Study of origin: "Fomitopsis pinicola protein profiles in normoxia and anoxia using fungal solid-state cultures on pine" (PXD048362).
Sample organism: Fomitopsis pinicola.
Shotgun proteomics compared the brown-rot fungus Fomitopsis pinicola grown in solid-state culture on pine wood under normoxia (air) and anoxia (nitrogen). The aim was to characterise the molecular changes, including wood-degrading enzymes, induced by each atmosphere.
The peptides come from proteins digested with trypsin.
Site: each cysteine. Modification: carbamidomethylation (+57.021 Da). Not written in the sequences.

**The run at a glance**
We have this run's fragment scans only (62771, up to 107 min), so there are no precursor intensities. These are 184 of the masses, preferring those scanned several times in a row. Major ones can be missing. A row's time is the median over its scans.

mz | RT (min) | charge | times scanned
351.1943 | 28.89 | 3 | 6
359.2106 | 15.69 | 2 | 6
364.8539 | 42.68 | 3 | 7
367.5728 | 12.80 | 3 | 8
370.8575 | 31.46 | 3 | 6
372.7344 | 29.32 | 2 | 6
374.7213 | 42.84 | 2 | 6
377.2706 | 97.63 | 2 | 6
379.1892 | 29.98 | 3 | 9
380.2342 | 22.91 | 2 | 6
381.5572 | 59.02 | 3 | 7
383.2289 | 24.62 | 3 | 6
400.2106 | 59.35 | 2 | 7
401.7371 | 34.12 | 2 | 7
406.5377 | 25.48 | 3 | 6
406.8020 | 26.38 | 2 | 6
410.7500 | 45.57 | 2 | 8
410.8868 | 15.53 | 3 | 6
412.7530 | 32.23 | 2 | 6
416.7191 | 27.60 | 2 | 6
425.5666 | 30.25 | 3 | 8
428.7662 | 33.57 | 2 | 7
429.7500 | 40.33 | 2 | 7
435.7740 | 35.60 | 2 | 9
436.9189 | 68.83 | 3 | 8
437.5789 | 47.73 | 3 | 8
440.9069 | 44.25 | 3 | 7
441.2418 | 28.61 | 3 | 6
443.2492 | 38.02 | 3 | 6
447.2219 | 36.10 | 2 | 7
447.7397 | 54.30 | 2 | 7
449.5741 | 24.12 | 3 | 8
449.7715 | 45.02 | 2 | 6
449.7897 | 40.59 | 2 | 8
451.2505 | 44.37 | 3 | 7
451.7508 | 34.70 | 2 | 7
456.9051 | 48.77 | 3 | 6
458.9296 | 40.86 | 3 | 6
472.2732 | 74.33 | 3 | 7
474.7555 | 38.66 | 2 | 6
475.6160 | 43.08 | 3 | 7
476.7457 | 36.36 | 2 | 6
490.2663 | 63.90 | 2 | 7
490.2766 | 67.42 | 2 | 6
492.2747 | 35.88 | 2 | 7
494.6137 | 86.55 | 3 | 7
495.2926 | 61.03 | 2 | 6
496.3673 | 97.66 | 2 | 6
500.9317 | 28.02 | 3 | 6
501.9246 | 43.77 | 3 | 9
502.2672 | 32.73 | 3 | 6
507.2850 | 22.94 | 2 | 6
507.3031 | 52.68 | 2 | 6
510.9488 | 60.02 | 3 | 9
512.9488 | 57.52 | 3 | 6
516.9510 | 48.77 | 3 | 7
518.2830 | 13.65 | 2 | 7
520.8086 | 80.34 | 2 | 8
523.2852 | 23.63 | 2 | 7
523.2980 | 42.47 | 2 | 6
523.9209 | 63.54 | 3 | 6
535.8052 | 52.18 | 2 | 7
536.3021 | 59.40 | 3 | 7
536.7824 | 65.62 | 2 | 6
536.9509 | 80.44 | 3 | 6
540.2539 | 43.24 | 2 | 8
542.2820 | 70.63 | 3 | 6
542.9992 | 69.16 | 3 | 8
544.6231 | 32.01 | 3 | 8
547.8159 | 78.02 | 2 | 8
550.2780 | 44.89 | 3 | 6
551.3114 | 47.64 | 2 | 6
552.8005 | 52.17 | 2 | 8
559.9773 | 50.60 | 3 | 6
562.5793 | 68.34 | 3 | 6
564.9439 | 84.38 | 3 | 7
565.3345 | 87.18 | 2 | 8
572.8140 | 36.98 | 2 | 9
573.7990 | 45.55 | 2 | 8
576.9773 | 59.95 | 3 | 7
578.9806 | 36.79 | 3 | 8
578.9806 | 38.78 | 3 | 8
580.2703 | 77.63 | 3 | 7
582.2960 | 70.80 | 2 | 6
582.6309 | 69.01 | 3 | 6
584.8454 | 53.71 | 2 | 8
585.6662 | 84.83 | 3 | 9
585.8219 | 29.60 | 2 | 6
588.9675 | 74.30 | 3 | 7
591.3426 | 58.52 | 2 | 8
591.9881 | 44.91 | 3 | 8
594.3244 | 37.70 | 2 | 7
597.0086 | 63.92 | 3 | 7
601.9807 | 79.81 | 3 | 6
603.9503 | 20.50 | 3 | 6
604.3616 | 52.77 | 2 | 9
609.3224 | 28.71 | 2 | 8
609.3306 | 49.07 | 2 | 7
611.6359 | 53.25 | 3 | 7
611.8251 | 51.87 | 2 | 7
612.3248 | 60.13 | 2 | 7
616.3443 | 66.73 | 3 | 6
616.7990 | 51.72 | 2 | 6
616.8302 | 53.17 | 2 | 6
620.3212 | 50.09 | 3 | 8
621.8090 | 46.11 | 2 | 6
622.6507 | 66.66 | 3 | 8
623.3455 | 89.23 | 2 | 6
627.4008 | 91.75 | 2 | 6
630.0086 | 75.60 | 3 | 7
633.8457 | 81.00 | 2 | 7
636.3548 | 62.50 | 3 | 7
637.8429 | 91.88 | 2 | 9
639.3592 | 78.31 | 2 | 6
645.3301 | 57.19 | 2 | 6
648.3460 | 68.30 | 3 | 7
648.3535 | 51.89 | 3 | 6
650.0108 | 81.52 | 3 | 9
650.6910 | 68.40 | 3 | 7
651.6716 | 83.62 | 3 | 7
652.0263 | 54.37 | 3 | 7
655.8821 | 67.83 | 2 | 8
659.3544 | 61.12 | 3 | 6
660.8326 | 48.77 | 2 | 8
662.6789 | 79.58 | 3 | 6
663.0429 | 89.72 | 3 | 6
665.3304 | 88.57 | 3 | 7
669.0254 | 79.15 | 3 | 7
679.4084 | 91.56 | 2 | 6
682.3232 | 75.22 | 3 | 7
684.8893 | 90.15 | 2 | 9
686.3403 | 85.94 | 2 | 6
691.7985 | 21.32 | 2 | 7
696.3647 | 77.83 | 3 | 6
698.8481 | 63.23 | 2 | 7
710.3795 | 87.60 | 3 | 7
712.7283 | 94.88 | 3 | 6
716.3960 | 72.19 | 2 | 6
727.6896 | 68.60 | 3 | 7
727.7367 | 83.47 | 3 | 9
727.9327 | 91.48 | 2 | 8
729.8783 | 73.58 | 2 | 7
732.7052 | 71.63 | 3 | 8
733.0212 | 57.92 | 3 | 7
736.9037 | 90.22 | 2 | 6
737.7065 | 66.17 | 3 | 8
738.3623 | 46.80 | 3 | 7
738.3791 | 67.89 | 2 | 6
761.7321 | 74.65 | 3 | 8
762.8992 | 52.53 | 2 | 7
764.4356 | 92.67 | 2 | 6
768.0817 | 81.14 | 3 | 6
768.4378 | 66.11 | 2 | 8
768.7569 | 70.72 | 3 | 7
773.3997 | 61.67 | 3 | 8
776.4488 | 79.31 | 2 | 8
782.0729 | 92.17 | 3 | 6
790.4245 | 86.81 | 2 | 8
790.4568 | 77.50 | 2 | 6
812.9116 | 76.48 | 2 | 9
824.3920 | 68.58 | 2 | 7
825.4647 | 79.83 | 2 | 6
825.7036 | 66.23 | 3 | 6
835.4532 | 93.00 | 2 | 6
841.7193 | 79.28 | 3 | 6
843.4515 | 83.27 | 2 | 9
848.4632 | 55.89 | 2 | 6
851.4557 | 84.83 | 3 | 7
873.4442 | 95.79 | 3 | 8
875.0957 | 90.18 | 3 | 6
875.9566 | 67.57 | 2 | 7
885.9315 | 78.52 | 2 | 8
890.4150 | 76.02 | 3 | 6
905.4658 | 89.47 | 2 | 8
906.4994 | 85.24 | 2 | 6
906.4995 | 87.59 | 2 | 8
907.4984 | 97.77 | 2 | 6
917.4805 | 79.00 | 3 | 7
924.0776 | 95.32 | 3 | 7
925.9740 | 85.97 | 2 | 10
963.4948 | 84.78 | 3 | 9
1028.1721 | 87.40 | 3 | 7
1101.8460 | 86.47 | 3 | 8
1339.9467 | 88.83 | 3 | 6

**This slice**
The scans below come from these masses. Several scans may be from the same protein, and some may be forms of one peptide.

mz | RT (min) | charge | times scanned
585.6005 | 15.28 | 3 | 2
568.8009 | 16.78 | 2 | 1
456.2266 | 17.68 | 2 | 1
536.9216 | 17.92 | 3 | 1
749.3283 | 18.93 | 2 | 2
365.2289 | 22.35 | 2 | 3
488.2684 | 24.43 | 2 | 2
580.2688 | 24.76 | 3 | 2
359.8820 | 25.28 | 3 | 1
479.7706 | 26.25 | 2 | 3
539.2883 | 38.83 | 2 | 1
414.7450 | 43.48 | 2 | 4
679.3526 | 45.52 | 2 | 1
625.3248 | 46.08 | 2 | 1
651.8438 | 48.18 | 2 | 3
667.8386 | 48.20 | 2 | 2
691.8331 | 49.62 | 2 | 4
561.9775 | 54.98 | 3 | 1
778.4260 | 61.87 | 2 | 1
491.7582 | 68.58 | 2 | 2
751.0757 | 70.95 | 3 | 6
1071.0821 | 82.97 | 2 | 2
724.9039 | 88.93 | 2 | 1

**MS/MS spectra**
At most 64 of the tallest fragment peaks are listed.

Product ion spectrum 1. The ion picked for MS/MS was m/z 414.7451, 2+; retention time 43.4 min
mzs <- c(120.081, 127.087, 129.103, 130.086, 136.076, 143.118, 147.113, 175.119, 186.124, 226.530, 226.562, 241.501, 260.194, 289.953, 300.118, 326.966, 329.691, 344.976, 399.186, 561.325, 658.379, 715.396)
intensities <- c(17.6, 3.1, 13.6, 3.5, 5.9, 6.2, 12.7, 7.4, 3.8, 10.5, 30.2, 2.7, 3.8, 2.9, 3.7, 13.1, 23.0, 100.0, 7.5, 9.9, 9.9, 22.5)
Best candidate: LGPSDVLK
Probability correct: 99%
Other contenders: nothing close
From: Ribophorin II (FOMPIDRAFT_1030401, S8FGL5, Fomitopsis schrenkii)
Peak assignments: y1+ = 147.113; y2+ = 260.194; y5+ = 561.325; y6+ = 658.379; y6++ = 329.691; y7+ = 715.396; y1-H2O+ = 129.103; y1-NH3+ = 130.086; a2+ = 143.118; int(PSD) = 300.118; int(PSDV) = 399.186

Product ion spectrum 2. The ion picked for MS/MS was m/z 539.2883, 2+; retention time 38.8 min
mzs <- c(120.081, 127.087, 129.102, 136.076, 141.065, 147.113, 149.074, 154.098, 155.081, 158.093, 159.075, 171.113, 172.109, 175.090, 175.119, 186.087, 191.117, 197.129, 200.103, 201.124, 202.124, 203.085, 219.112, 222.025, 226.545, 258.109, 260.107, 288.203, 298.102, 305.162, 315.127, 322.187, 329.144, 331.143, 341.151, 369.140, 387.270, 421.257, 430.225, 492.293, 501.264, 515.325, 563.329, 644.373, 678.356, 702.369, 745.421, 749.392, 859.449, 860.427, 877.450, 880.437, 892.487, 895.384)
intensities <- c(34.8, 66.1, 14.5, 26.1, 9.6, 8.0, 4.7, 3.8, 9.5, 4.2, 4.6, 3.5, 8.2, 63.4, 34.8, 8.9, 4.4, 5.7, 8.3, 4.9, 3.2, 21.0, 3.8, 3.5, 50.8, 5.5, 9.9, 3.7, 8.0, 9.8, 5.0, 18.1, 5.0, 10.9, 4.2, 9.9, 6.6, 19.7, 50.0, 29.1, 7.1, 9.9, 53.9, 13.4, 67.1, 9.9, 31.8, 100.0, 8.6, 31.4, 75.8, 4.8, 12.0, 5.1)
Best candidate: GGAFTEQVIR
Probability correct: 99%
Other contenders: nothing close
From: Malic enzyme (FOMPIDRAFT_1024892, S8FHH6, Fomitopsis schrenkii)
Peak assignments: y1+ = 175.119; y2+ = 288.203; y3+ = 387.270; y4+ = 515.325; y5+ = 644.373; y6+ = 745.421; y7+ = 892.487; b3+ = 186.087; a3+ = 158.093; imm(F) = 120.081
Probable second peptide in the scan: AMQADAAVFR (2+), giving b2+ = 203.085; y2+ = 322.187; b3+ = 331.143; y3+ = 421.257; y4+ = 492.293; y5+ = 563.329; y6+ = 678.356; y7+ = 749.392; y8+ = 877.450

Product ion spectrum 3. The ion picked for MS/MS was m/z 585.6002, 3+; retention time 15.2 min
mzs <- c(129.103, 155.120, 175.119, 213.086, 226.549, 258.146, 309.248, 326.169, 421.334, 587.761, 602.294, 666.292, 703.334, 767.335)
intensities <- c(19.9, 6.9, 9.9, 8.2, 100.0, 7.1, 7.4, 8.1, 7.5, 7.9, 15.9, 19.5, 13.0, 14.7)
Best candidate: EKGSDIETQTSAAM[Oxidation]DR
Probability correct: 90%
Other contenders: nothing close
From: Transaldolase (FOMPIDRAFT_1025945, S8F8Q4, Fomitopsis schrenkii)
Peak assignments: y1+ = 175.119; y6+ = 666.292; y7+ = 767.335; b2+ = 258.146; y6-CH4SO+ = 602.294; y7-CH4SO+ = 703.334

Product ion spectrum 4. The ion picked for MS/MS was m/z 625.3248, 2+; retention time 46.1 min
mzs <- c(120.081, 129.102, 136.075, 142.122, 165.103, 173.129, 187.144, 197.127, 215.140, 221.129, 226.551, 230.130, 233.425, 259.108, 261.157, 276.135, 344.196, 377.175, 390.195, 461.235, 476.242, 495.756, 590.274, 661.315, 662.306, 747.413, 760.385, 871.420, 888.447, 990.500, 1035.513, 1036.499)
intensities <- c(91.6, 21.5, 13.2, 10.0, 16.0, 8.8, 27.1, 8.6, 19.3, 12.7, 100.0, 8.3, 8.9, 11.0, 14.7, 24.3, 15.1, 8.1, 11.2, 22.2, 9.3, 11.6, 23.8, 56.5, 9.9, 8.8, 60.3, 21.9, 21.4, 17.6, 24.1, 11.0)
Best candidate: LTFQVAEAEGGK
Probability correct: 99%
Other contenders: nothing close
From: Ribophorin II (FOMPIDRAFT_1030401, S8FGL5, Fomitopsis schrenkii)
Peak assignments: y3+ = 261.157; y4+ = 390.195; y5+ = 461.235; y6+ = 590.274; y7+ = 661.315; y8+ = 760.385; y9+ = 888.447; y10+ = 1035.513; b2+ = 215.140; y1-H2O+ = 129.102; y9-NH3+ = 871.420; b2-H2O+ = 197.127; b3-H2O+ = 344.196; a2+ = 187.144; int(FQ) = 276.135; imm(F) = 120.081

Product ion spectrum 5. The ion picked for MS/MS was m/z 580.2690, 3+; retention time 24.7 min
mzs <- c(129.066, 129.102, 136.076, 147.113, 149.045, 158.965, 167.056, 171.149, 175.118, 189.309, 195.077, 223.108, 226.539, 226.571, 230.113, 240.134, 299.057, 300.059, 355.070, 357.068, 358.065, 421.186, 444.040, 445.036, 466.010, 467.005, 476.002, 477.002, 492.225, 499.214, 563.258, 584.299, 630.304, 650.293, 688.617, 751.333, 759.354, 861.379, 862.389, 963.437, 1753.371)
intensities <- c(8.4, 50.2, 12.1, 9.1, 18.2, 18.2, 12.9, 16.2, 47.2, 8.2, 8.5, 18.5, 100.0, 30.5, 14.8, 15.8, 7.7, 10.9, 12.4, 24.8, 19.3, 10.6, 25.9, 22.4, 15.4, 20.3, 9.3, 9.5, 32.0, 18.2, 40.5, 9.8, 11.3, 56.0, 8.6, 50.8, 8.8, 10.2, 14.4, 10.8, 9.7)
Compared with scan 3, this peptide measures about 15.99 Da lighter. Recurring here: scan 3's y1+. Moved by the same mass: scan 3's y6+ to 650.293, y7+ to 751.333.
Best candidate: EKGSDIETQTSAAMDR
Probability correct: 99%
Other contenders: nothing close
From: Transaldolase (FOMPIDRAFT_1025945, S8F8Q4, Fomitopsis schrenkii)
Peak assignments: y1+ = 175.118; y3+ = 421.186; y4+ = 492.225; y5+ = 563.258; y6+ = 650.293; y7+ = 751.333; b6+ = 630.304; b7+ = 759.354; y8-H2O+ = 861.379; y8-NH3+ = 862.389; y9-NH3+ = 963.437; b2-H2O+ = 240.134; b5-H2O+ = 499.214; int(SAA) = 230.113

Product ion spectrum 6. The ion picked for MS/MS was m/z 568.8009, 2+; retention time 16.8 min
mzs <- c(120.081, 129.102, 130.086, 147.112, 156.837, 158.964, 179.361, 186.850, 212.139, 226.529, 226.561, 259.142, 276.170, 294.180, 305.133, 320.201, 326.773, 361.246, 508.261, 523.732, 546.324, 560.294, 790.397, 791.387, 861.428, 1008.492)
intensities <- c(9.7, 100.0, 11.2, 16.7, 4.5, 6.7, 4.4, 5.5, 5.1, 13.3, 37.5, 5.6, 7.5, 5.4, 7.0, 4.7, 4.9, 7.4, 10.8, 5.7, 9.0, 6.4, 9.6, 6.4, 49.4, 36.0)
Best candidate: KFAEDGQTLK
Probability correct: 99%
Other contenders: nothing close
From: Transaldolase (FOMPIDRAFT_1025945, S8F8Q4, Fomitopsis schrenkii)
Peak assignments: y1+ = 147.112; y3+ = 361.246; y5+ = 546.324; y7+ = 790.397; y8+ = 861.428; y9+ = 1008.492; b2+ = 276.170; y1-H2O+ = 129.102; y1-NH3+ = 130.086; b2-NH3+ = 259.142; parent-NH3++ = 560.294; imm(F) = 120.081

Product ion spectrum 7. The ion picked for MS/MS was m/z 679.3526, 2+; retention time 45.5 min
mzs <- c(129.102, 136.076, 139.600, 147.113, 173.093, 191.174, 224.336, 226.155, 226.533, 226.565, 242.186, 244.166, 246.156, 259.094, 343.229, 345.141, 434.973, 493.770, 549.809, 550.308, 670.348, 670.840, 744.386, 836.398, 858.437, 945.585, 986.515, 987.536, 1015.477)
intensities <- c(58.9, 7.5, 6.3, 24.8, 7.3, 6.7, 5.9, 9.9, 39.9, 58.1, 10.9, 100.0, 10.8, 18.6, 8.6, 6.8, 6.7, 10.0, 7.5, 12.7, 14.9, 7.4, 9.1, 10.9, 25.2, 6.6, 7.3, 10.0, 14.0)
Best candidate: EELKNDTANVPK
Probability correct: 99%
Other contenders: nothing close
From: Transaldolase (FOMPIDRAFT_1025945, S8F8Q4, Fomitopsis schrenkii)
Peak assignments: y1+ = 147.113; y2+ = 244.166; y3+ = 343.229; y7+ = 744.386; y8+ = 858.437; y9+ = 986.515; y9++ = 493.770; y10++ = 550.308; b2+ = 259.094; b9+ = 1015.477; y1-H2O+ = 129.102; y2-H2O+ = 226.155; parent-H2O++ = 670.348; parent-NH3++ = 670.840; int(TA) = 173.093; int(LK) = 242.186

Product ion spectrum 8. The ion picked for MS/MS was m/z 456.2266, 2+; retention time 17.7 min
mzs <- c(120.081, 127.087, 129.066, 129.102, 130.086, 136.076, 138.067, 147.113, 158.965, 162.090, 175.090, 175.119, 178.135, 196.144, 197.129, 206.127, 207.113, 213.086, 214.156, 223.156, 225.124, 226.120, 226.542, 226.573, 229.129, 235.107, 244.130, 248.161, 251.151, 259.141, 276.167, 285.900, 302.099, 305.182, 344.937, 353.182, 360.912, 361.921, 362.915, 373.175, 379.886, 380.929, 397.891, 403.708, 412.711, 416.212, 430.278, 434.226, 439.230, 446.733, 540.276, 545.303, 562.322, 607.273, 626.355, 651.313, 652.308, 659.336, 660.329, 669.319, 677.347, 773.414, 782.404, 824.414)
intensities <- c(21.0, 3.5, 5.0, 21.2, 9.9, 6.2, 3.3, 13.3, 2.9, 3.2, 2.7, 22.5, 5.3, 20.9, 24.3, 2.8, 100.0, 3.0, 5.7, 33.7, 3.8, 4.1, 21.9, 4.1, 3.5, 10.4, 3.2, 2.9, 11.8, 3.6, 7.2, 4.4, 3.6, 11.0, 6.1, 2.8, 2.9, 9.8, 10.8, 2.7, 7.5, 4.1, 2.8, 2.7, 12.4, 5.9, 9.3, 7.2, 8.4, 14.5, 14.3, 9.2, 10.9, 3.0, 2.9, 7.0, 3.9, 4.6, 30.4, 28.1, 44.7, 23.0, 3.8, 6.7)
Best candidate: SFDKEGTK
Probability correct: 99%
Other contenders: nothing close
From: Transaldolase (FOMPIDRAFT_1025945, S8F8Q4, Fomitopsis schrenkii)
Peak assignments: y1+ = 147.113; y2+ = 248.161; y3+ = 305.182; y4+ = 434.226; y5+ = 562.322; y6+ = 677.347; y7+ = 824.414; y7++ = 412.711; b2+ = 235.107; b5+ = 607.273; y1-H2O+ = 129.102; y1-NH3+ = 130.086; y4-H2O+ = 416.212; y6-H2O+ = 659.336; y7-H2O++ = 403.708; a2+ = 207.113; int(DK) = 244.130; imm(F) = 120.081

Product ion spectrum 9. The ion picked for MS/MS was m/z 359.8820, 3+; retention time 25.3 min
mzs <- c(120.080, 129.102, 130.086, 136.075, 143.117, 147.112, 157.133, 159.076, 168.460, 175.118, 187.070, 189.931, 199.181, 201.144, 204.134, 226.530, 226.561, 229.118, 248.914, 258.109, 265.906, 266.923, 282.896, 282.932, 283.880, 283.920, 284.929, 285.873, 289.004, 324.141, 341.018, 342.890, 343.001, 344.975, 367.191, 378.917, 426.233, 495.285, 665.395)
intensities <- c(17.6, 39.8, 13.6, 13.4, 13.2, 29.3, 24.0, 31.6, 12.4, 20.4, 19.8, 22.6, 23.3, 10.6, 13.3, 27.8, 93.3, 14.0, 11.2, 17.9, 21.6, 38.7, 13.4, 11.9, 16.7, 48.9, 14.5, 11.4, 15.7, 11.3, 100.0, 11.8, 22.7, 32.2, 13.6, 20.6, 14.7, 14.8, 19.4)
Best candidate: LIDAAVKYGK
Probability correct: 99%
Other contenders: nothing close
From: Transaldolase (FOMPIDRAFT_1025945, S8F8Q4, Fomitopsis schrenkii)
Peak assignments: y1+ = 147.112; y2+ = 204.134; y4+ = 495.285; y6+ = 665.395; y8++ = 426.233; y1-H2O+ = 129.102; y1-NH3+ = 130.086; a2+ = 199.181; imm(Y) = 136.075

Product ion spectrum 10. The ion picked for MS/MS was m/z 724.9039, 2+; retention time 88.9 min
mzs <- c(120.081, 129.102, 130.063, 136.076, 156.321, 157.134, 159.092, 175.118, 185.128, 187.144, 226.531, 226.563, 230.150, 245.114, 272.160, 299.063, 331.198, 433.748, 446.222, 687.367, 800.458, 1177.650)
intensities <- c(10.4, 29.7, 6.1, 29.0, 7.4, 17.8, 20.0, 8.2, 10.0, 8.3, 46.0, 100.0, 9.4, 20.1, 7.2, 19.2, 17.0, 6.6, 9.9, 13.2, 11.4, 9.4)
Best candidate: SAIYTLLAGIDPSK
Probability correct: 90%
Other contenders: nothing close
From: Malic enzyme (FOMPIDRAFT_1024892, S8FHH6, Fomitopsis schrenkii)
Peak assignments: y3+ = 331.198; y4+ = 446.222; y7+ = 687.367; y8+ = 800.458; y11+ = 1177.650; b3+ = 272.160; y1-H2O+ = 129.102; imm(Y) = 136.076

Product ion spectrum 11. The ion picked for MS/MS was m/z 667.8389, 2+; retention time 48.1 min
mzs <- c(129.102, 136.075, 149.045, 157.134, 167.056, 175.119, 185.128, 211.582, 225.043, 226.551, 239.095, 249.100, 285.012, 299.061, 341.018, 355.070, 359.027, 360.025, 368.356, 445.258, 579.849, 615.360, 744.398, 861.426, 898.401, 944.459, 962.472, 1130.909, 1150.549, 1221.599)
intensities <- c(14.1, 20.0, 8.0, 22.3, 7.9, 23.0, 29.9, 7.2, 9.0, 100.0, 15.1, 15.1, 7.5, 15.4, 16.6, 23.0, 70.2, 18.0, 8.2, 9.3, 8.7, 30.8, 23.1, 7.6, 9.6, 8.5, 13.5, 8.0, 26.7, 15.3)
Best candidate: IASTW[Dioxidation]EGIQAAR
Probability correct: 90%
Other contenders: nothing close
From: Transaldolase (FOMPIDRAFT_1025945, S8F8Q4, Fomitopsis schrenkii)
Peak assignments: y1+ = 175.119; y4+ = 445.258; y6+ = 615.360; y7+ = 744.398; y8+ = 962.472; y10+ = 1150.549; y11+ = 1221.599; b2+ = 185.128; y8-H2O+ = 944.459; a2+ = 157.134

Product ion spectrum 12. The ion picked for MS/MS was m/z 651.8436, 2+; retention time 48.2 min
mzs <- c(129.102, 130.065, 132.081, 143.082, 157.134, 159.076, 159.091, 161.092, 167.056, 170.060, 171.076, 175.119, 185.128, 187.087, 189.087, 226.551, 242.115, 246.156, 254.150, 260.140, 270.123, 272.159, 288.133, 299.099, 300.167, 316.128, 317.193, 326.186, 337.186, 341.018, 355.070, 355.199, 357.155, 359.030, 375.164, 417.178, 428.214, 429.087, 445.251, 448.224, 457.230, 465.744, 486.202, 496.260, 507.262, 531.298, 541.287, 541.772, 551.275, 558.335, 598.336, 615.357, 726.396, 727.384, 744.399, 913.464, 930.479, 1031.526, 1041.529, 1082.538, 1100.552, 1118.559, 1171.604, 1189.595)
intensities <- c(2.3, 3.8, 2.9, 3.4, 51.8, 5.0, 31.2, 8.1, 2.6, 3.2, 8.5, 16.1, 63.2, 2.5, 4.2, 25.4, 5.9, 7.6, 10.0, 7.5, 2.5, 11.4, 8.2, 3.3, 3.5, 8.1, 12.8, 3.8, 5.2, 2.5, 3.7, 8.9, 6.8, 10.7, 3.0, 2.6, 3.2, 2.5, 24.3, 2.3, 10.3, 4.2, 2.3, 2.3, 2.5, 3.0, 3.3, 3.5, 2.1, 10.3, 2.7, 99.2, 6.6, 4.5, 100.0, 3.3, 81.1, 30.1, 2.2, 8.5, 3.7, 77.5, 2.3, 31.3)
Compared with scan 11, the neutral mass is about 31.99 Da lighter. Shared peaks include scan 11's b2+, y1+, y4+, y6+ and y7+. Moved by the same mass: scan 11's y8+ to 930.479, y10+ to 1118.559, y11+ to 1189.595.
Best candidate: IASTWEGIQAAR
Probability correct: 99%
Other contenders: nothing close
From: Transaldolase (FOMPIDRAFT_1025945, S8F8Q4, Fomitopsis schrenkii)
Peak assignments: y1+ = 175.119; y2+ = 246.156; y3+ = 317.193; y4+ = 445.251; y5+ = 558.335; y6+ = 615.357; y7+ = 744.399; y8+ = 930.479; y8++ = 465.744; y9+ = 1031.526; y10+ = 1118.559; y11+ = 1189.595; b2+ = 185.128; b3+ = 272.159; y3-NH3+ = 300.167; y6-NH3+ = 598.336; y7-H2O+ = 726.396; y8-NH3++ = 457.230; y9-H2O++ = 507.262; y10-H2O+ = 1100.552; y10-NH3++ = 551.275; b3-H2O+ = 254.150; b4-H2O+ = 355.199; a2+ = 157.134; int(AA) = 143.082; int(AS) = 159.076; int(ST-CO) = 161.092; int(ST-H2O) = 171.076; int(ST) = 189.087; int(TW-CO) = 260.140; int(TW-H2O) = 270.123; int(TW) = 288.133; int(WE) = 316.128; int(STW-H2O) = 357.155; int(STW) = 375.164; int(TWE) = 417.178; int(EGIQ) = 428.214; imm(W) = 159.091

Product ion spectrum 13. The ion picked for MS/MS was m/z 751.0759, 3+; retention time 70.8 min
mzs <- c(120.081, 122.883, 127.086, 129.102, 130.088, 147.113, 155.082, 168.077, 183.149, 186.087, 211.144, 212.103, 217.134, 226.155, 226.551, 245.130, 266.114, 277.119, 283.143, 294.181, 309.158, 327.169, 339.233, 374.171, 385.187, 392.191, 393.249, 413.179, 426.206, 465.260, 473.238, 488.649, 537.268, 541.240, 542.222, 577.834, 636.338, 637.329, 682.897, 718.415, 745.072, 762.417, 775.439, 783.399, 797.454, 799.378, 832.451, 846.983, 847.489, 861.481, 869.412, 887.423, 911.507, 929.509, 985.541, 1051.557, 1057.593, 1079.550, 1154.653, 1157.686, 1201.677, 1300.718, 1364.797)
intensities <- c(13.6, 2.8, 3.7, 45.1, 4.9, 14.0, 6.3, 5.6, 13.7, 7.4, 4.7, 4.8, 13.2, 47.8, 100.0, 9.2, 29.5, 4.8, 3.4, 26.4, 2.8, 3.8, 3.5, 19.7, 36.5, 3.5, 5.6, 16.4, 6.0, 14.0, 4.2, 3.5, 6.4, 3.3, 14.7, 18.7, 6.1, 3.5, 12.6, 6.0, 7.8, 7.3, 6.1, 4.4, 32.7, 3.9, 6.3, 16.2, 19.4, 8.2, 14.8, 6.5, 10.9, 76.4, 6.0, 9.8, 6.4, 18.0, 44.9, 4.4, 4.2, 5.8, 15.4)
Best candidate: not identified

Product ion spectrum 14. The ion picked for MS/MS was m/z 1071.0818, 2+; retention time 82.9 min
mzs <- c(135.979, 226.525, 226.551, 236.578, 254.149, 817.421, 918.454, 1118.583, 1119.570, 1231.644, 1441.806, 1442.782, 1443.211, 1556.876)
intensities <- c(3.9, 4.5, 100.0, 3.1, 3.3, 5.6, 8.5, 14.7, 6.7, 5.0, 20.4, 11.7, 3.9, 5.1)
Best candidate: ASLSVQNPLLTVTGADASQLR
Probability correct: 90%
Other contenders: nothing close
From: Ribophorin II (FOMPIDRAFT_1030401, S8FGL5, Fomitopsis schrenkii)
Peak assignments: y8+ = 817.421; y9+ = 918.454; y11+ = 1118.583; y12+ = 1231.644; y14+ = 1441.806; b3-H2O+ = 254.149

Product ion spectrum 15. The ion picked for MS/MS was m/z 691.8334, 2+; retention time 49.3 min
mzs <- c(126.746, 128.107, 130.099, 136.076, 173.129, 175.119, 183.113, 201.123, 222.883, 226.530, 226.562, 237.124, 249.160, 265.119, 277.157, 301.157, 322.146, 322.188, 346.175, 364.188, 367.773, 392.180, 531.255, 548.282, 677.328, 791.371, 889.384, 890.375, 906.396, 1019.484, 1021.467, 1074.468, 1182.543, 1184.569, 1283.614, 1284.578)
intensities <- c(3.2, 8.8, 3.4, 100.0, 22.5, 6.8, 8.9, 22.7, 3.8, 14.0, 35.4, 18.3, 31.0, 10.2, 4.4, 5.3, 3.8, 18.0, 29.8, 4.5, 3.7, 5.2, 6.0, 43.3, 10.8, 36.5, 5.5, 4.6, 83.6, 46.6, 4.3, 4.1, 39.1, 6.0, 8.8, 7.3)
Best candidate: VTYIDNEPEFR
Probability correct: 99%
Other contenders: nothing close
From: Transaldolase (FOMPIDRAFT_1025945, S8F8Q4, Fomitopsis schrenkii)
Peak assignments: y1+ = 175.119; y2+ = 322.188; y4+ = 548.282; y5+ = 677.328; y6+ = 791.371; y7+ = 906.396; y8+ = 1019.484; y9+ = 1182.543; b2+ = 201.123; b3+ = 364.188; y4-NH3+ = 531.255; b2-H2O+ = 183.113; b3-H2O+ = 346.175; a2+ = 173.129; int(TY-CO) = 237.124; int(YI-CO) = 249.160; int(TY) = 265.119; int(YI) = 277.157; int(YID) = 392.180; imm(Y) = 136.076

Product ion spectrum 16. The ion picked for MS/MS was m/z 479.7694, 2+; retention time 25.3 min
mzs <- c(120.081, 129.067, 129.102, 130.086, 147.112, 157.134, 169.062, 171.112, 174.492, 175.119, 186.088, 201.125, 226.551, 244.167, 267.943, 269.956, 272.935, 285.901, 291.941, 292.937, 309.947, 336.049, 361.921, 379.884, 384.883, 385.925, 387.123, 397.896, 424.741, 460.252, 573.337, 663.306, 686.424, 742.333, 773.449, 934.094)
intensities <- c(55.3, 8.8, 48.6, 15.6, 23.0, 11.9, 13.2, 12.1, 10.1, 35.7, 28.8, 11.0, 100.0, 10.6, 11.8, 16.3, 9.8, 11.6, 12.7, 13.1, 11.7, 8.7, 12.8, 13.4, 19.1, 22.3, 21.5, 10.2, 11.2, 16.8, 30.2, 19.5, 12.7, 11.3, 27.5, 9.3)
Best candidate: GQSILTSPR
Probability correct: 99%
Other contenders: nothing close
From: Malic enzyme (FOMPIDRAFT_1024892, S8FHH6, Fomitopsis schrenkii)
Peak assignments: y1+ = 175.119; y4+ = 460.252; y5+ = 573.337; y6+ = 686.424; y7+ = 773.449; b2+ = 186.088; b2-NH3+ = 169.062

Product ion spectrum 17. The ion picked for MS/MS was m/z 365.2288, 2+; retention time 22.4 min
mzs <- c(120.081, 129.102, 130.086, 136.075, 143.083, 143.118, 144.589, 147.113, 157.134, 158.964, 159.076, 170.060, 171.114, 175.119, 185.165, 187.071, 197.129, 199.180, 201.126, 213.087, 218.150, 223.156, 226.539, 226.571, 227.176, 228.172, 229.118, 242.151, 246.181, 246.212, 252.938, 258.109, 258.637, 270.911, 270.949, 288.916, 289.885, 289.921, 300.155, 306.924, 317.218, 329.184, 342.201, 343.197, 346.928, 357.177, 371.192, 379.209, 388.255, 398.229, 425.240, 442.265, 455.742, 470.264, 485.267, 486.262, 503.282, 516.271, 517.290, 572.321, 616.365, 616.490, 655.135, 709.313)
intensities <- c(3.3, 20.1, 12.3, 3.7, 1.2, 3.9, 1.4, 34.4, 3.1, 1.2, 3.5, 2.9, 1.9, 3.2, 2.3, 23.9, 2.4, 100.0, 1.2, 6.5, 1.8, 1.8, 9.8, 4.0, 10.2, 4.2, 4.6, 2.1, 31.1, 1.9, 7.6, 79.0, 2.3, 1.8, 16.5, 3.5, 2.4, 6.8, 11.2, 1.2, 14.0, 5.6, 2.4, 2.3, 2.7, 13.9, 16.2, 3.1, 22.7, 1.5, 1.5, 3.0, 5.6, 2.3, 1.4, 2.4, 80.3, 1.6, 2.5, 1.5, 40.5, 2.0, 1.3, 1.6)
Best candidate: LIDAAVK
Probability correct: 95%
Other contenders: nothing close
From: Transaldolase (FOMPIDRAFT_1025945, S8F8Q4, Fomitopsis schrenkii)
Peak assignments: y1+ = 147.113; y2+ = 246.181; y3+ = 317.218; y4+ = 388.255; y5+ = 503.282; y6+ = 616.365; b2+ = 227.176; b3+ = 342.201; y1-H2O+ = 129.102; y1-NH3+ = 130.086; y2-H2O+ = 228.172; y5-H2O+ = 485.267; a2+ = 199.180; int(AA) = 143.083; int(AV-CO) = 143.118; int(DA-CO) = 159.076; int(AV) = 171.114; int(DA) = 187.071; int(ID) = 229.118; int(AAV) = 242.151; int(DAA) = 258.109; int(IDA) = 300.155; int(DAAV) = 357.177; int(IDAA) = 371.192

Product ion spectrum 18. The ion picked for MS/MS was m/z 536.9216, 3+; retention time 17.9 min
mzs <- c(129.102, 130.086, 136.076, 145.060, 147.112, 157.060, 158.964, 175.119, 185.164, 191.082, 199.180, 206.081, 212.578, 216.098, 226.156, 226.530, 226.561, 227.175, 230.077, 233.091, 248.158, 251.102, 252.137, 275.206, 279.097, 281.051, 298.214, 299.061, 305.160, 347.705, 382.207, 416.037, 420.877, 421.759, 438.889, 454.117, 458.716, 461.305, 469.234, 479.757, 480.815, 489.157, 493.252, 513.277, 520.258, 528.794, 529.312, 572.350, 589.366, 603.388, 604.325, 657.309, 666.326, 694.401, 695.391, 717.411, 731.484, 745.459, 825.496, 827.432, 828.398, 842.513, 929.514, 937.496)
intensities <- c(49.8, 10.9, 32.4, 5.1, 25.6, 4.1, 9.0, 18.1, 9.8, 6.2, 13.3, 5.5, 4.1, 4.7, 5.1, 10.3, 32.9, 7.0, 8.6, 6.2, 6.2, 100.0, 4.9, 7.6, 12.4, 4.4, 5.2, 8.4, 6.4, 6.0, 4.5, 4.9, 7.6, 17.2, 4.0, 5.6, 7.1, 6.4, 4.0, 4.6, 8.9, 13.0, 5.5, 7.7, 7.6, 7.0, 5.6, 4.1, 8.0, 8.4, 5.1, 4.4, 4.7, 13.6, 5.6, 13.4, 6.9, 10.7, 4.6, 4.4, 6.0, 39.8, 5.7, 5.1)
Best candidate: DYSGDNDPGVQSVKK
Probability correct: 99%
Other contenders: nothing close
From: Transaldolase (FOMPIDRAFT_1025945, S8F8Q4, Fomitopsis schrenkii)
Peak assignments: y1+ = 147.112; y2+ = 275.206; y4+ = 461.305; y5+ = 589.366; y7+ = 745.459; y8+ = 842.513; y8++ = 421.759; b2+ = 279.097; y1-H2O+ = 129.102; y1-NH3+ = 130.086; y5-NH3+ = 572.350; y8-NH3+ = 825.496; y13-NH3++ = 657.309; a2+ = 251.102; int(SG) = 145.060; int(QS) = 216.098; int(DN) = 230.077; int(PGVQ) = 382.207; imm(Y) = 136.076

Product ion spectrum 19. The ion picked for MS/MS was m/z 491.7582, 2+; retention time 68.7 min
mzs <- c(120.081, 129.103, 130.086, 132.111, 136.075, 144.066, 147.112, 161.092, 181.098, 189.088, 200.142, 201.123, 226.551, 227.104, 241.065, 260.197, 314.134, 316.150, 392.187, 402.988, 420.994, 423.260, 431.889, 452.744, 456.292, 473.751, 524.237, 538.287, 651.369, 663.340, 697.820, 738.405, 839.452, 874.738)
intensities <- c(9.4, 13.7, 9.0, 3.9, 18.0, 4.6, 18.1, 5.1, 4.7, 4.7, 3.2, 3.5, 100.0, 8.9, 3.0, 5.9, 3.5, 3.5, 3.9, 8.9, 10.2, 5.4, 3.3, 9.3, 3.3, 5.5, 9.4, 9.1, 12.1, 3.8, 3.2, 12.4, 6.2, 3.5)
Best candidate: [Acetyl]-TTSLDYLK
Probability correct: 99%
Other contenders: nothing close
From: Transaldolase (FOMPIDRAFT_1025945, S8F8Q4, Fomitopsis schrenkii)
Peak assignments: y1+ = 147.112; y2+ = 260.197; y3+ = 423.260; y4+ = 538.287; y5+ = 651.369; y6+ = 738.405; y7+ = 839.452; b1+ = 144.066; y1-H2O+ = 129.103; y1-NH3+ = 130.086; b2-H2O+ = 227.104; b3-H2O+ = 314.134; int(SLD) = 316.150; imm(Y) = 136.075

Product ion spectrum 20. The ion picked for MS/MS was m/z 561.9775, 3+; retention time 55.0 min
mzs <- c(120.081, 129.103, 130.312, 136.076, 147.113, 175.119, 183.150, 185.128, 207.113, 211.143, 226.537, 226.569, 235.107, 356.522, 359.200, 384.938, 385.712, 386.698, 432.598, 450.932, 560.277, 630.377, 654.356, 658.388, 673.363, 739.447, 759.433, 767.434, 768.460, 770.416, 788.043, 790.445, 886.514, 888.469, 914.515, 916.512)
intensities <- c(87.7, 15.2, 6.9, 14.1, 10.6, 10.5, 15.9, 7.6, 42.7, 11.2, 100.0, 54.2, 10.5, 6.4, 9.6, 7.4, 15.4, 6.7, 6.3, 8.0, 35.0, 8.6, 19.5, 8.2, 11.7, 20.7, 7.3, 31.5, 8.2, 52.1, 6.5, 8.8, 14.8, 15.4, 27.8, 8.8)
Best candidate: GTERPIIFPLSNPSR
Probability correct: 99%
Other contenders: nothing close
From: Malic enzyme (FOMPIDRAFT_1024892, S8FHH6, Fomitopsis schrenkii)
Peak assignments: y1+ = 175.119; y3+ = 359.200; y5+ = 560.277; y6+ = 673.363; y7+ = 770.416; y7++ = 385.712; b6+ = 654.356; b7+ = 767.434; b8+ = 914.515; a7+ = 739.447; a8+ = 886.514; int(PI-CO) = 183.150; int(PI) = 211.143; imm(F) = 120.081

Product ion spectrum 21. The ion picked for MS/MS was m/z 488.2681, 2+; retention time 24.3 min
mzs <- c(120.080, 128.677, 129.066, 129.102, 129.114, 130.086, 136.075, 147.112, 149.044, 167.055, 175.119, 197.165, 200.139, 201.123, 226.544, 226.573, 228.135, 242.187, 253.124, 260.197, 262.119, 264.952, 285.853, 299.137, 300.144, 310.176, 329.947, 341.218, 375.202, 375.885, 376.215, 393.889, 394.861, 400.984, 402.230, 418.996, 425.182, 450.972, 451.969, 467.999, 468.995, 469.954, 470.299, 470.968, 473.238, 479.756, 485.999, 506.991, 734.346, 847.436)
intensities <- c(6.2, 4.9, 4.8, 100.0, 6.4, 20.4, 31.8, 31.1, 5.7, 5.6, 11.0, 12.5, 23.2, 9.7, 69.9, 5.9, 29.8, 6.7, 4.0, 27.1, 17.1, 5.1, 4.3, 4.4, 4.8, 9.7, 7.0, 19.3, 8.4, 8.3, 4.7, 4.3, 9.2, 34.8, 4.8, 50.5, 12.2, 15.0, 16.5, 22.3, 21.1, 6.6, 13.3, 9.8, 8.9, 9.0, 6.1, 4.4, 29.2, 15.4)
Best candidate: KIFNYYK
Probability correct: 85%
Other contenders: other 15%
From: Transaldolase (FOMPIDRAFT_1025945, S8F8Q4, Fomitopsis schrenkii)
Peak assignments: y1+ = 147.112; y2+ = 310.176; y3+ = 473.238; y5+ = 734.346; y6+ = 847.436; b2+ = 242.187; y1-H2O+ = 129.102; y1-NH3+ = 130.086; parent-NH3++ = 479.756; int(IFN) = 375.202; int(FNY) = 425.182; imm(F) = 120.080; imm(Y) = 136.075

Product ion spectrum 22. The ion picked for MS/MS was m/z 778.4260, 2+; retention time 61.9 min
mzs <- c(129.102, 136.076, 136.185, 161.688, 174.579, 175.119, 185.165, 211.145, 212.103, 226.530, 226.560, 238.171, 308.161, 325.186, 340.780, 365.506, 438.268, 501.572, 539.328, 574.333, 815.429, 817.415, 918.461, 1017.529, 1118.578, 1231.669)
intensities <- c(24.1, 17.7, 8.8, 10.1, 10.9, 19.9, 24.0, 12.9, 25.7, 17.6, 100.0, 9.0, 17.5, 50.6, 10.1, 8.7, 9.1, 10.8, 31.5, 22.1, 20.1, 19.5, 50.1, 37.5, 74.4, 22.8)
Relative to scan 14, this peptide measures about 585.31 Da lighter. Shared peaks include that scan's y8+, y9+, y11+ and y12+.
Best candidate: NPLLTVTGADASQLR
Probability correct: 99%
Other contenders: nothing close
From: Ribophorin II (FOMPIDRAFT_1030401, S8FGL5, Fomitopsis schrenkii)
Peak assignments: y1+ = 175.119; y5+ = 574.333; y8+ = 817.415; y9+ = 918.461; y10+ = 1017.529; y11+ = 1118.578; y12+ = 1231.669; b2+ = 212.103; b3+ = 325.186; b4+ = 438.268; b3-NH3+ = 308.161; int(PL) = 211.145

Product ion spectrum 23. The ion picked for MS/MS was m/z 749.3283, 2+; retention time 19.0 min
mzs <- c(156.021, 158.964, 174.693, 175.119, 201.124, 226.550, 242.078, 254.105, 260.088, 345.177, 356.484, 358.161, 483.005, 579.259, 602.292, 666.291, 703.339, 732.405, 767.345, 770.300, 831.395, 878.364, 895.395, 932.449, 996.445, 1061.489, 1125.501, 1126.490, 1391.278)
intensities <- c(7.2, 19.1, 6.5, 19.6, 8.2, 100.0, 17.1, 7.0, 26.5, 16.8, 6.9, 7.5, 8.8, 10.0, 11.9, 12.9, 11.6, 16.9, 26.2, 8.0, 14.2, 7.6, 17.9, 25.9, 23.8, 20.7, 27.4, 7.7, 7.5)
Against scan 3, this peptide measures about 257.14 Da lighter. The peaks in common include that scan's y1+, y6+ and y7+.
Best candidate: GSDIETQTSAAM[Oxidation]DR
Probability correct: 99%
Other contenders: nothing close
From: Transaldolase (FOMPIDRAFT_1025945, S8F8Q4, Fomitopsis schrenkii)
Peak assignments: y1+ = 175.119; y5+ = 579.259; y6+ = 666.291; y7+ = 767.345; y8+ = 895.395; y9+ = 996.445; y10+ = 1125.501; b3+ = 260.088; b11+ = 1061.489; y6-CH4SO+ = 602.292; y7-CH4SO+ = 703.339; y8-CH4SO+ = 831.395; y8-NH3+ = 878.364; y9-CH4SO+ = 932.449; b3-H2O+ = 242.078; int(DIE) = 358.161

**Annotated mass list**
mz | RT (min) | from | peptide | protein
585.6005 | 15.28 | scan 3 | EKGSDIETQTSAAM[Oxidation]DR | Transaldolase (S8F8Q4)
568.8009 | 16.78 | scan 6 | KFAEDGQTLK | Transaldolase (S8F8Q4)
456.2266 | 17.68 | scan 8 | SFDKEGTK | Transaldolase (S8F8Q4)
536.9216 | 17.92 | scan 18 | DYSGDNDPGVQSVKK | Transaldolase (S8F8Q4)
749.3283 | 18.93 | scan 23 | GSDIETQTSAAM[Oxidation]DR | Transaldolase (S8F8Q4)
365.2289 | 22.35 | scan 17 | LIDAAVK | Transaldolase (S8F8Q4)
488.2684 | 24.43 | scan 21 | KIFNYYK | Transaldolase (S8F8Q4)
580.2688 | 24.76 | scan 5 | EKGSDIETQTSAAMDR | Transaldolase (S8F8Q4)
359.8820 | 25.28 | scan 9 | LIDAAVKYGK | Transaldolase (S8F8Q4)
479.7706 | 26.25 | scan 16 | GQSILTSPR | Malic enzyme (S8FHH6)
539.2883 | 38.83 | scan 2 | GGAFTEQVIR | Malic enzyme (S8FHH6)
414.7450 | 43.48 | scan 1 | LGPSDVLK | Ribophorin II (S8FGL5)
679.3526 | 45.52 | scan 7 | EELKNDTANVPK | Transaldolase (S8F8Q4)
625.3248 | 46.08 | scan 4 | LTFQVAEAEGGK | Ribophorin II (S8FGL5)
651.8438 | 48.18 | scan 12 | IASTWEGIQAAR | Transaldolase (S8F8Q4)
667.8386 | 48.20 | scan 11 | IASTW[Dioxidation]EGIQAAR | Transaldolase (S8F8Q4)
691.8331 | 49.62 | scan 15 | VTYIDNEPEFR | Transaldolase (S8F8Q4)
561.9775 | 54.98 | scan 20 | GTERPIIFPLSNPSR | Malic enzyme (S8FHH6)
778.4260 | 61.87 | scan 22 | NPLLTVTGADASQLR | Ribophorin II (S8FGL5)
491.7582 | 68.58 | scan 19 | [Acetyl]-TTSLDYLK | Transaldolase (S8F8Q4)
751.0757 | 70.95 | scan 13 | unlabelled | -
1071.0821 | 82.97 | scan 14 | ASLSVQNPLLTVTGADASQLR | Ribophorin II (S8FGL5)
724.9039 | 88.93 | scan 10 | SAIYTLLAGIDPSK | Malic enzyme (S8FHH6)

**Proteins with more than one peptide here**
- Scans 1, 4, 14 and 22: 4 peptides of Ribophorin II (FOMPIDRAFT_1030401, S8FGL5, Fomitopsis schrenkii). These scans cover residues 20-40 and 49-68 of its 270 residues.
- Scans 2, 10, 16 and 20: 4 peptides of Malic enzyme (FOMPIDRAFT_1024892, S8FHH6, Fomitopsis schrenkii). These scans cover residues 15-23, 175-188, 396-405 and 410-424 of its 574 residues.
- Scans 3, 5, 6, 7, 8, 9, 11, 12, 15, 17, 18, 19, 21 and 23: 12 peptides of Transaldolase (FOMPIDRAFT_1025945, S8F8Q4, Fomitopsis schrenkii). These scans cover residues 2-9, 52-77, 103-110, 134-145, 196-216, 252-263, 279-289 and 308-317 of its 326 residues.